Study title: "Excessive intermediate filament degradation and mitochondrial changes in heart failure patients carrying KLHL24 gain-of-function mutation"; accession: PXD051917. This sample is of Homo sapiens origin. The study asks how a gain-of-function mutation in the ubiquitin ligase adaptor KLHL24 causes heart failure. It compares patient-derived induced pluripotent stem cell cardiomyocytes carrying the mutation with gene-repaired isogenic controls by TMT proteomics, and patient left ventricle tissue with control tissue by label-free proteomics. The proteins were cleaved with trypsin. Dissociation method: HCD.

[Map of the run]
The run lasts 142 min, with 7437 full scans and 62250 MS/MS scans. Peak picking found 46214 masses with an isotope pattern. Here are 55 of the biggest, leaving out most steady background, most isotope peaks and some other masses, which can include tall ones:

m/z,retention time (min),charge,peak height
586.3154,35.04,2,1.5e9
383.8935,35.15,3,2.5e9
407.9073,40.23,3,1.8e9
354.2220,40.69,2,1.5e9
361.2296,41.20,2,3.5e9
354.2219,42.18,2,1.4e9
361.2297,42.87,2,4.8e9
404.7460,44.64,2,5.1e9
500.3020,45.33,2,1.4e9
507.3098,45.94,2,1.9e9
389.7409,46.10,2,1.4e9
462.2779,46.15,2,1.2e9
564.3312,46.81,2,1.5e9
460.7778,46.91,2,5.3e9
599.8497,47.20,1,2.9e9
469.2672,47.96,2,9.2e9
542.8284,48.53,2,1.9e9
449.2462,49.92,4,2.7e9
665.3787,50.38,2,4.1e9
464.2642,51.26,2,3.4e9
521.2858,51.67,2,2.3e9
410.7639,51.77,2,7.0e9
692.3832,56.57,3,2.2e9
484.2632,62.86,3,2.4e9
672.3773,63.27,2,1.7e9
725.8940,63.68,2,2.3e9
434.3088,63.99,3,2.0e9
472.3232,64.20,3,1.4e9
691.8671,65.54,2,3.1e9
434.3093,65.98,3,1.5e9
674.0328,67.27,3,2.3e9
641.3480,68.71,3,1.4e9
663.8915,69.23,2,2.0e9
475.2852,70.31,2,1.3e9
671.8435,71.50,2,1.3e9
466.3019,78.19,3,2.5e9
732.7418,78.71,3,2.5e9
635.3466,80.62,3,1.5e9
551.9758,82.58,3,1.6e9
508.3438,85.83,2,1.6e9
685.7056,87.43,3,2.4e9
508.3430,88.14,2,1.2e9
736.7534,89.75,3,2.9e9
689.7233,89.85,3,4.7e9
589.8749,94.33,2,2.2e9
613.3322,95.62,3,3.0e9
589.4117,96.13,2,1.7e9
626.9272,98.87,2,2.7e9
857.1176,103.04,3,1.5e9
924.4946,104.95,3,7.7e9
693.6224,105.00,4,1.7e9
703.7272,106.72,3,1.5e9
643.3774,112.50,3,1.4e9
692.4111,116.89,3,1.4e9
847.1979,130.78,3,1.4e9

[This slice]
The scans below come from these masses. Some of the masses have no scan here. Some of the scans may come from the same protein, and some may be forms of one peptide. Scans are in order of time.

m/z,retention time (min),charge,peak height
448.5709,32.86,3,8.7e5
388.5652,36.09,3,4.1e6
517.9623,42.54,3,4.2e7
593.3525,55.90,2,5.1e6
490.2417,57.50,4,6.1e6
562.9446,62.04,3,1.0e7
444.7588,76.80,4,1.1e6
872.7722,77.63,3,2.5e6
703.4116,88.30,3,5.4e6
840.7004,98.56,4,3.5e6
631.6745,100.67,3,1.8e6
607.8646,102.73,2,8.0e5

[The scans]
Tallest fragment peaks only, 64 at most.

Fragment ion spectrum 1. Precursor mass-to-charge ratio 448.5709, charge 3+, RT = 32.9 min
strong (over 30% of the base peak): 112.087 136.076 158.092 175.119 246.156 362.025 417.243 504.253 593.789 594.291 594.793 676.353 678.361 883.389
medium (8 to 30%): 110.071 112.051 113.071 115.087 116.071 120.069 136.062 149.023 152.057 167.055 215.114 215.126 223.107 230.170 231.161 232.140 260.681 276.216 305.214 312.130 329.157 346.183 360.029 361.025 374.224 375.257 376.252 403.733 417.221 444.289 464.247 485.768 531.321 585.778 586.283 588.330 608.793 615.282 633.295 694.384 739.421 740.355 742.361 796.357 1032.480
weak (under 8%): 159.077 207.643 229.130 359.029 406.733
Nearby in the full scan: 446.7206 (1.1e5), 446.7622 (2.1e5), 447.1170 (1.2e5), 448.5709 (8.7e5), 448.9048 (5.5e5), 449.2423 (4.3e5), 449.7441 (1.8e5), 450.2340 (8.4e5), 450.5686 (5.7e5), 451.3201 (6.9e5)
Explained peaks: 175.119 -> y1 +R | 232.140 -> y2 +G | 346.183 -> y3 +N | 417.221 -> y4 +A | 504.253 -> y5 +S | 633.295 -> y6 +E | 796.357 -> y7 +Y | 883.389 -> y8 +S | 231.161 -> b1^2 +[TMTpro]-R | 464.247 -> b5^2 | 158.092 -> y1-NH3 | 215.114 -> y2-NH3 | 329.157 -> y3-NH3 | 615.282 -> y6-H2O | 531.321 -> b2-NH3 | 694.384 -> b3-NH3 | 112.087 -> imm. R-NH3 | 136.076 -> imm. Y | 305.214 -> whole tag
Call: [TMTpro]-RSYESANGR
Confidence: 99%
Competing matches: none in contention
Source protein: Putative RNA-binding protein Luc7-like 2 (LUC7L2, Q9Y383)

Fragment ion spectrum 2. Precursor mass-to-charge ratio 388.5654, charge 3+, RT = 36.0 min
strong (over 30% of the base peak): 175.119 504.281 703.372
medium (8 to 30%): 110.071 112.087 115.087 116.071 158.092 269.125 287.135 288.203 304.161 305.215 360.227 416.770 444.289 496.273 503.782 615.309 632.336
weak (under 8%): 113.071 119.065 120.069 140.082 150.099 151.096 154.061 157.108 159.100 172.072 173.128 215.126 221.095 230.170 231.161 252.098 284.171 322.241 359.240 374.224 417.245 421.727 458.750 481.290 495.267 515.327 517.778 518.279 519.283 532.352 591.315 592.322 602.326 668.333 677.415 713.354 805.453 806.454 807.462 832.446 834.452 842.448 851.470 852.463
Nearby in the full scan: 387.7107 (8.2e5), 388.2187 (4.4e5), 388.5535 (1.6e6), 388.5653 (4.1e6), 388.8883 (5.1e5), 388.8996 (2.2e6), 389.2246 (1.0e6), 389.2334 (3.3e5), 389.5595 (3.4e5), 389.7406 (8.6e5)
Explained peaks: 175.119 -> y1 +R | 304.161 -> y2 +E | 417.245 -> y3 +I | 504.281 -> y4 +S | 632.336 -> y5 +Q | 703.372 -> y6 +A | 231.161 -> b1^2 +[TMTpro]-R | 532.352 -> b2 +A | 374.224 -> b4^2 +QS | 157.108 -> y1-H2O | 158.092 -> y1-NH3 | 287.135 -> y2-NH3 | 615.309 -> y5-NH3 | 515.327 -> b2-NH3 | 112.087 -> imm. R-NH3 | 305.215 -> whole tag
Call: [TMTpro]-RAQSIER
Confidence: 99%
Competing matches: none in contention
Source protein: Etoposide-induced protein 2.4 homolog (EI24, O14681)

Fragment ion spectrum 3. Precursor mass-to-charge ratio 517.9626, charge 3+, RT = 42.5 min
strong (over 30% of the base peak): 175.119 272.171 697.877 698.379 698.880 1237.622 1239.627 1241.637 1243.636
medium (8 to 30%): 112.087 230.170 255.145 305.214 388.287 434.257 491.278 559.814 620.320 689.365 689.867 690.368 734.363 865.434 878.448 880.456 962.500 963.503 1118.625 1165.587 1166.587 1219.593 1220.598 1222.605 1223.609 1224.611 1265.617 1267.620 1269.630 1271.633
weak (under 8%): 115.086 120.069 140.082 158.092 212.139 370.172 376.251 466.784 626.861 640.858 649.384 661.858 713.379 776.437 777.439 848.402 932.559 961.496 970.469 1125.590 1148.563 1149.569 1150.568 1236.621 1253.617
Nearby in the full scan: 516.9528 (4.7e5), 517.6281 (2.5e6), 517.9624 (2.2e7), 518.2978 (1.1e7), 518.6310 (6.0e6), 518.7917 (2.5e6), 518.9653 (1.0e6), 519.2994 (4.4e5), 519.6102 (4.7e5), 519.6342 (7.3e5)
Explained peaks: 175.119 -> y1 +R | 272.171 -> y2 +P | 932.559 -> y5 +NNK[TMTpro] | 466.784 -> y5^2 | 1118.625 -> y7 +GE | 559.814 -> y7^2 | 434.257 -> b1 +[TMTpro]-E | 491.278 -> b2 +G | 620.320 -> b3 +E | 734.363 -> b4 +N | 848.402 -> b5 +N | 640.858 -> b6^2 +K[TMTpro] | 158.092 -> y1-NH3 | 255.145 -> y2-NH3 | 776.437 -> precursor^2 | 112.087 -> imm. R-NH3 | 305.214 -> whole tag
Call: [TMTpro]-EGENNK[TMTpro]PR
Confidence: 99%
Competing matches: none in contention
Source protein: Chromobox protein homolog 5 (CBX5, P45973)

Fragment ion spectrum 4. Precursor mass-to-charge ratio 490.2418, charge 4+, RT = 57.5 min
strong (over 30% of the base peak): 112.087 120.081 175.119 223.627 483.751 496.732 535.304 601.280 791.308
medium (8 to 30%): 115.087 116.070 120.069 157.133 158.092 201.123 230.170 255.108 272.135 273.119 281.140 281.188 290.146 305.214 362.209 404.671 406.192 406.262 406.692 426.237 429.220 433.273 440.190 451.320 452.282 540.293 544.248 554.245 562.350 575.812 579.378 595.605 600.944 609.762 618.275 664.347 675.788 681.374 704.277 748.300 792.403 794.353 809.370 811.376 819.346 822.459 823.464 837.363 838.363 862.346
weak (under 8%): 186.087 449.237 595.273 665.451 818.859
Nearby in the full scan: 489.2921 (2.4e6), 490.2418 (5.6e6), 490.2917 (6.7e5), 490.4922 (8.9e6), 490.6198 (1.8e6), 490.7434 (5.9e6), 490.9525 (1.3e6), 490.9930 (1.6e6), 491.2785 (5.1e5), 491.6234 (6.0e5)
Explained peaks: 175.119 -> y1 +R | 290.146 -> y2 +D | 223.627 -> y3^2 +R | 281.140 -> y4^2 +D | 404.671 -> y6^2 +SC[Carbamidomethyl] | 440.190 -> y7^2 +A | 496.732 -> y8^2 +L | 554.245 -> y9^2 +D | 618.275 -> y10^2 +Q | 675.788 -> y11^2 +D | 452.282 -> b1 +[TMTpro]-F | 362.209 -> b3^2 +RD | 426.237 -> b4^2 +Q | 483.751 -> b5^2 +D | 540.293 -> b6^2 +L | 575.812 -> b7^2 +A | 158.092 -> y1-NH3 | 272.135 -> y2-H2O | 273.119 -> y2-NH3 | 429.220 -> y3-NH3 | 544.248 -> y4-NH3 | 704.277 -> y5-NH3 | 791.308 -> y6-NH3 | 862.346 -> y7-NH3 | 609.762 -> y10-NH3^2 | 112.087 -> imm. R-NH3 | 120.081 -> imm. F | 305.214 -> whole tag
Call: [TMTpro]-FRDQDLASC[Carbamidomethyl]DRDR
Confidence: 99%
Competing matches: none in contention
Source protein: Putative RNA-binding protein Luc7-like 2 (LUC7L2, Q9Y383)

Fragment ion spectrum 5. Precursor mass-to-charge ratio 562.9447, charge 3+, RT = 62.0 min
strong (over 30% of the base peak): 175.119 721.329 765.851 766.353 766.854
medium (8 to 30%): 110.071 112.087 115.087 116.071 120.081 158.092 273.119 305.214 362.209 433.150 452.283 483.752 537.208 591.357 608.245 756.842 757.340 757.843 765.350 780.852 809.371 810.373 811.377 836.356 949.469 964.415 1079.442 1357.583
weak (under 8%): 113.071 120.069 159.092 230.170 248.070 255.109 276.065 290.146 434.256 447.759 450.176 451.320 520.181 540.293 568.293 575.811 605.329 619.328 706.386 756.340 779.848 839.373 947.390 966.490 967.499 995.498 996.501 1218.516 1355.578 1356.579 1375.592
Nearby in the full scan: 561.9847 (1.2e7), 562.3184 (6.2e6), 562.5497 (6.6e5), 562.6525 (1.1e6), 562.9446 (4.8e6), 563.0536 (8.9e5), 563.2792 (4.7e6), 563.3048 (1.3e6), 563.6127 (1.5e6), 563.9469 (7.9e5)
Against scan 4, the neutral mass is about 271.13 Da lighter. The peaks in common include that scan's b1, b3^2, b5^2, b6^2, b7^2, y1 and y2.
Explained peaks: 175.119 -> y1 +R | 290.146 -> y2 +D | 450.176 -> y3 +C[Carbamidomethyl] | 537.208 -> y4 +S | 608.245 -> y5 +A | 721.329 -> y6 +L | 836.356 -> y7 +D | 964.415 -> y8 +Q | 1079.442 -> y9 +D | 452.283 -> b1 +[TMTpro]-F | 362.209 -> b3^2 +RD | 966.490 -> b5 +QD | 483.752 -> b5^2 | 540.293 -> b6^2 +L | 575.811 -> b7^2 +A | 619.328 -> b8^2 +S | 158.092 -> y1-NH3 | 273.119 -> y2-NH3 | 433.150 -> y3-NH3 | 520.181 -> y4-NH3 | 947.390 -> y8-NH3 | 1218.516 -> y10-NH3 | 591.357 -> b2-NH3 | 706.386 -> b3-NH3 | 949.469 -> b5-NH3 | 248.070 -> internal-SC[Carbamidomethyl] | 276.065 -> internal-C[Carbamidomethyl]D | 112.087 -> imm. R-NH3 | 120.081 -> imm. F | 305.214 -> whole tag | 967.499 -> b5+i
Call: [TMTpro]-FRDQDLASC[Carbamidomethyl]DR
Confidence: 99%
Competing matches: none in contention
Source protein: Putative RNA-binding protein Luc7-like 2 (LUC7L2, Q9Y383)

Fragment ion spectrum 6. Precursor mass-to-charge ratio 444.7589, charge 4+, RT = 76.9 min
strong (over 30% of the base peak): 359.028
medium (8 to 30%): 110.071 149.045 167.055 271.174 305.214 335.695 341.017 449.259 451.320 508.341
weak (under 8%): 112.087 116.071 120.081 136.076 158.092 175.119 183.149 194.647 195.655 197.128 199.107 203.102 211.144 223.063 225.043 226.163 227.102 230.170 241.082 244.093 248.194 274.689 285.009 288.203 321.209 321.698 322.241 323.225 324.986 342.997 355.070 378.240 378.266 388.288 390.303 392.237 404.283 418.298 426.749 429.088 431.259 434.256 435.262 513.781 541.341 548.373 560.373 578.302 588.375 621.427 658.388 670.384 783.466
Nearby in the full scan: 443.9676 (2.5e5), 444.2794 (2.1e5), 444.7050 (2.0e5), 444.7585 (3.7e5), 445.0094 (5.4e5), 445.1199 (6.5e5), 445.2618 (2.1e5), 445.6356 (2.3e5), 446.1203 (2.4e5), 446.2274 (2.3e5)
Explained peaks: 451.320 -> y1 +K[TMTpro] | 226.163 -> y1^2 | 508.341 -> y2 +G | 621.427 -> y3 +I | 404.283 -> b1 +[TMTpro]-V | 541.341 -> b2 +H | 271.174 -> b2^2 | 670.384 -> b3 +E | 335.695 -> b3^2 | 783.466 -> b4 +L | 392.237 -> b4^2 | 449.259 -> b5^2 +N | 513.781 -> b6^2 +E | 578.302 -> b7^2 +E | 110.071 -> imm. H | 305.214 -> whole tag
Call: [TMTpro]-VHELNEEIGK[TMTpro]
Confidence: 99%
Competing matches: none in contention
Source protein: Putative RNA-binding protein Luc7-like 2 (LUC7L2, Q9Y383) (or a close relative)

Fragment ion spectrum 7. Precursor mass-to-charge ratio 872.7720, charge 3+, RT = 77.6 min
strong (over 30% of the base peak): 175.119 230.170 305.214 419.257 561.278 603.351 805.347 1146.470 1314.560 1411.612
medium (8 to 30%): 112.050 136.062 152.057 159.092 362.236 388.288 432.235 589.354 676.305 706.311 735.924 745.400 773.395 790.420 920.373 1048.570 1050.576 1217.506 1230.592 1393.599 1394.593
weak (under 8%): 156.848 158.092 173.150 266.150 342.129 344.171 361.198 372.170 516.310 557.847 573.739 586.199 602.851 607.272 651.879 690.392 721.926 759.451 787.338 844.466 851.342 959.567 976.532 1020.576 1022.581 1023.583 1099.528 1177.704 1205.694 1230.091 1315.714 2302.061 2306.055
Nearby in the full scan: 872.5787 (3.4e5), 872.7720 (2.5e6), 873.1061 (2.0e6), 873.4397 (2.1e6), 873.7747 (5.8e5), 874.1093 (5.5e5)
Explained peaks: 175.119 -> y1 +R | 361.198 -> y2 +W | 432.235 -> y3 +A | 561.278 -> y4 +E | 676.305 -> y5 +D | 805.347 -> y6 +E | 920.373 -> y7 +D | 1146.470 -> y9 +PE | 573.739 -> y9^2 | 1217.506 -> y10 +A | 1314.560 -> y11 +P | 1411.612 -> y12 +P | 706.311 -> y12^2 | 1099.528 -> y16^2 | 362.236 -> b1 +[TMTpro]-G | 419.257 -> b2 +G | 516.310 -> b3 +P | 773.395 -> b5 +PC[Carbamidomethyl] | 1205.694 -> b6 +K[TMTpro] | 603.351 -> b6^2 | 651.879 -> b7^2 +P | 735.924 -> b9^2 +PA | 158.092 -> y1-NH3 | 344.171 -> y2-NH3 | 787.338 -> y6-H2O | 1393.599 -> y12-H2O | 1394.593 -> y12-NH3 | 745.400 -> a5 | 1177.704 -> a6 | 266.150 -> internal-PPA | 342.129 -> internal-PED | 586.199 -> internal-PEDED | 607.272 -> internal-PPAPED | 690.392 -> internal-PC[Carbamidomethyl]K[TMTpro] | 159.092 -> imm. W | 305.214 -> whole tag
Call: [TMTpro]-GGPPC[Carbamidomethyl]K[TMTpro]PPAPEDEDEAWR
Confidence: 99%
Competing matches: none in contention
Source protein: Protein PRRC2A (PRRC2A, P48634)

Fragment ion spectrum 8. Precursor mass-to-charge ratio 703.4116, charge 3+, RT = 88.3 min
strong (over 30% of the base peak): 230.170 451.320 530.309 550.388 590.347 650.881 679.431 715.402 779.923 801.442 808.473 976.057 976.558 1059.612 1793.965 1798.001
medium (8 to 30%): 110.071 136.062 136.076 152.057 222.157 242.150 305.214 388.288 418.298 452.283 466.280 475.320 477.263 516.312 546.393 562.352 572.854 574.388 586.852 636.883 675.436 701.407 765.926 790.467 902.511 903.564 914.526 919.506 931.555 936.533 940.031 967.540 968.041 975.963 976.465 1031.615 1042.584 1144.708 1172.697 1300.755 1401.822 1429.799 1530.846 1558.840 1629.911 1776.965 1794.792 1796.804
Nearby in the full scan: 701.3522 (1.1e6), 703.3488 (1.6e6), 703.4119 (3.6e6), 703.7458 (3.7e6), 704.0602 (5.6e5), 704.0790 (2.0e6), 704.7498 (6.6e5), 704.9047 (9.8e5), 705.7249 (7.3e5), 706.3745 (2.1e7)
Explained peaks: 451.320 -> y1 +K[TMTpro] | 550.388 -> y2 +V | 679.431 -> y3 +E | 808.473 -> y4 +E | 936.533 -> y5 +Q | 931.555 -> b5 | 466.280 -> b5^2 | 1059.612 -> b6 +Q | 530.309 -> b6^2 | 1172.697 -> b7 +L | 586.852 -> b7^2 | 1300.755 -> b8 +Q | 650.881 -> b8^2 | 1429.799 -> b9 +E | 715.402 -> b9^2 | 1558.840 -> b10 +E | 779.923 -> b10^2 | 790.467 -> y4-H2O | 919.506 -> y5-NH3 | 516.312 -> y6-H2O^2 | 636.883 -> y8-H2O^2 | 801.442 -> b4-NH3 | 914.526 -> b5-NH3 | 1042.584 -> b6-NH3 | 903.564 -> a5 | 1031.615 -> a6 | 1144.708 -> a7 | 1530.846 -> a10 | 242.150 -> internal-LQ | 305.214 -> whole tag
Call: [TMTpro]-EREVLQLQEEVK[TMTpro]
Confidence: 98%
Competing matches: none in contention
Source protein: Small ribosomal subunit protein mS26 (MRPS26, Q9BYN8)

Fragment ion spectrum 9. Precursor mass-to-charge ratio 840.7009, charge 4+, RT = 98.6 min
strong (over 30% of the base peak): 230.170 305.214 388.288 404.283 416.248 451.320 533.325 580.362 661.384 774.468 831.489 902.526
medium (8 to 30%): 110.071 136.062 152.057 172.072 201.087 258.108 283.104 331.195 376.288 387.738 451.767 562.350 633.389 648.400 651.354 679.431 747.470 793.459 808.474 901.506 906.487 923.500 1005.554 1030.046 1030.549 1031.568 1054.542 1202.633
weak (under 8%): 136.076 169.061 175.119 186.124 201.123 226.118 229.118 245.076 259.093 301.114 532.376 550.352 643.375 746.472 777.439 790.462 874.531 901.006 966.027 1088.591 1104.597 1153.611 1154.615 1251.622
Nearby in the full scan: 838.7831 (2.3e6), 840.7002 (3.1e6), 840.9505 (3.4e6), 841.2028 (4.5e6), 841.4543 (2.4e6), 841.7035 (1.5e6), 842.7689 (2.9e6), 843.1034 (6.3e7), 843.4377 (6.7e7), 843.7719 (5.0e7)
Explained peaks: 451.320 -> y1 +K[TMTpro] | 580.362 -> y2 +E | 679.431 -> y3 +V | 808.474 -> y4 +E | 923.500 -> y5 +D | 1054.542 -> y6 +M | 1153.611 -> y7 +V | 793.459 -> y8^2 +K[TMTpro] | 901.006 -> y10^2 +SQ | 1030.046 -> y12^2 +EE | 404.283 -> b1 +[TMTpro]-V | 533.325 -> b2 +E | 661.384 -> b3 +Q | 774.468 -> b4 +L | 831.489 -> b5 +G | 902.526 -> b6 +A | 1031.568 -> b7 +E | 1088.591 -> b8 +G | 1202.633 -> b9 +N | 562.350 -> y2-H2O | 790.462 -> y4-H2O | 643.375 -> b3-H2O | 376.288 -> a1 | 633.389 -> a3 | 746.472 -> a4 | 874.531 -> a6 | 172.072 -> internal-GN | 201.087 -> internal-AE | 201.123 -> internal-VE-CO | 229.118 -> internal-VE | 245.076 -> internal-DE | 258.108 -> internal-EQ | 259.093 -> internal-EE | 283.104 -> internal-EGN-H2O | 301.114 -> internal-EGN | 532.376 -> internal-K[TMTpro]V | 648.400 -> internal-SQK[TMTpro] | 747.470 -> internal-SQK[TMTpro]V | 777.439 -> internal-ESQK[TMTpro] | 305.214 -> whole tag | 901.506 -> y10^2+i | 1030.549 -> y12^2+i | 1154.615 -> y7+i
Call: [TMTpro]-VEQLGAEGNVEESQK[TMTpro]VMDEVEK[TMTpro]
Confidence: 99%
Competing matches: none in contention
Source protein: Putative RNA-binding protein Luc7-like 2 (LUC7L2, Q9Y383)

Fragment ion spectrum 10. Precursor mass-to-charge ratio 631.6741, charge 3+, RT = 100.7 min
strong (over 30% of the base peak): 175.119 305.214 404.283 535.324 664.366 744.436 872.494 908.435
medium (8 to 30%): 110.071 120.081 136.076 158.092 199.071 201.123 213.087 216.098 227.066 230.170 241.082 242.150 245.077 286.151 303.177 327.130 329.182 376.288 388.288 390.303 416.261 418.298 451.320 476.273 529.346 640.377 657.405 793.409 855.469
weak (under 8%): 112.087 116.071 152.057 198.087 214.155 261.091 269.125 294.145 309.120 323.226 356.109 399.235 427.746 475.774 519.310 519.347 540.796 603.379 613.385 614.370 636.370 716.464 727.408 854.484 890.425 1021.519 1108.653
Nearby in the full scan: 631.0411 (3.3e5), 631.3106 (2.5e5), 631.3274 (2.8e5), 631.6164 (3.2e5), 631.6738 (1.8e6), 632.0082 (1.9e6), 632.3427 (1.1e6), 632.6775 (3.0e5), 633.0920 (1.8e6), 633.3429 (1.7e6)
Explained peaks: 175.119 -> y1 +R | 303.177 -> y2 +Q | 416.261 -> y3 +L | 529.346 -> y4 +L | 657.405 -> y5 +Q | 744.436 -> y6 +S | 872.494 -> y7 +Q | 404.283 -> b1 +[TMTpro]-V | 535.324 -> b2 +M | 664.366 -> b3 +E | 793.409 -> b4 +E | 908.435 -> b5 +D | 1021.519 -> b6 +L | 158.092 -> y1-NH3 | 286.151 -> y2-NH3 | 399.235 -> y3-NH3 | 640.377 -> y5-NH3 | 727.408 -> y6-NH3 | 854.484 -> y7-H2O | 855.469 -> y7-NH3 | 427.746 -> y7-H2O^2 | 890.425 -> b5-H2O | 376.288 -> a1 | 636.370 -> a3 | 198.087 -> internal-QS-H2O | 214.155 -> internal-LQ-CO | 216.098 -> internal-QS | 227.066 -> internal-ED-H2O | 242.150 -> internal-LQ | 245.077 -> internal-ED | 261.091 -> internal-ME | 329.182 -> internal-LQS | 112.087 -> imm. R-NH3 | 305.214 -> whole tag
Call: [TMTpro]-VMEEDLQSQLLQR
Confidence: 99%
Competing matches: none in contention
Source protein: 8-oxo-dGDP phosphatase NUDT18 (NUDT18, Q6ZVK8)

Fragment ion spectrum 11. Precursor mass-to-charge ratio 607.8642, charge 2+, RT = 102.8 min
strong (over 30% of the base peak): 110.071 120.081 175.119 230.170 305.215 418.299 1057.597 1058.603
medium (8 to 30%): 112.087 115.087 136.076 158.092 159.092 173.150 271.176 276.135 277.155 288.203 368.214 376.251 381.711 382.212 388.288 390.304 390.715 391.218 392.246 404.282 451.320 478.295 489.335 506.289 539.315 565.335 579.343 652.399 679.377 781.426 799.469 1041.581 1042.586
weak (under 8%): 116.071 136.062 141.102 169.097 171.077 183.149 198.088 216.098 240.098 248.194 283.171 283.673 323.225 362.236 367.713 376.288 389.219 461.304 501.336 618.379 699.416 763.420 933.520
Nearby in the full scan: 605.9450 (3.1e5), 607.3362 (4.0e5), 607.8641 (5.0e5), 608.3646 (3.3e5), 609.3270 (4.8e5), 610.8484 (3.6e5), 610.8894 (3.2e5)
Explained peaks: 175.119 -> y1 +R | 288.203 -> y2 +L | 376.251 -> b1 +[TMTpro]-A | 539.315 -> b2 +Y | 652.399 -> b3 +L | 799.469 -> b4 +F | 158.092 -> y1-NH3 | 271.176 -> y2-NH3 | 389.219 -> internal-LFQ | 112.087 -> imm. R-NH3 | 120.081 -> imm. F | 136.076 -> imm. Y | 305.215 -> whole tag
Call: [TMTpro]-AYLFQLR
Confidence: 98%
Competing matches: none in contention
Source protein: Etoposide-induced protein 2.4 homolog (EI24, O14681)

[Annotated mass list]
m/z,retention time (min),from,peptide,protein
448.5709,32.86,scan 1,[TMTpro]-RSYESANGR,LUC7L2
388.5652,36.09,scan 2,[TMTpro]-RAQSIER,EI24
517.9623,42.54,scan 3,[TMTpro]-EGENNK[TMTpro]PR,CBX5
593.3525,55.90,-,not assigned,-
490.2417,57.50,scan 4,[TMTpro]-FRDQDLASC[Carbamidomethyl]DRDR,LUC7L2
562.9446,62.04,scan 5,[TMTpro]-FRDQDLASC[Carbamidomethyl]DR,LUC7L2
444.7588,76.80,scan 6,[TMTpro]-VHELNEEIGK[TMTpro],LUC7L2 (or a close relative)
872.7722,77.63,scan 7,[TMTpro]-GGPPC[Carbamidomethyl]K[TMTpro]PPAPEDEDEAWR,PRRC2A
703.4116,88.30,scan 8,[TMTpro]-EREVLQLQEEVK[TMTpro],MRPS26
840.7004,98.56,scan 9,[TMTpro]-VEQLGAEGNVEESQK[TMTpro]VMDEVEK[TMTpro],LUC7L2
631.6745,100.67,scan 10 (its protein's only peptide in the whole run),[TMTpro]-VMEEDLQSQLLQR,NUDT18 (rests on one peptide)
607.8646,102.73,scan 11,[TMTpro]-AYLFQLR,EI24

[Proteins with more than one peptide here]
- Scans 1, 4, 5, 6 and 9: 5 peptides of Putative RNA-binding protein Luc7-like 2 (LUC7L2, Q9Y383). These scans cover residues 126-135, 140-161, 340-352 and 369-377 of its 392 residues. 1 of the peptides could also come from a close relative.
- Scans 2 and 11: 2 peptides of Etoposide-induced protein 2.4 homolog (EI24, O14681). These scans cover residues 53-59 and 286-292 of its 340 residues.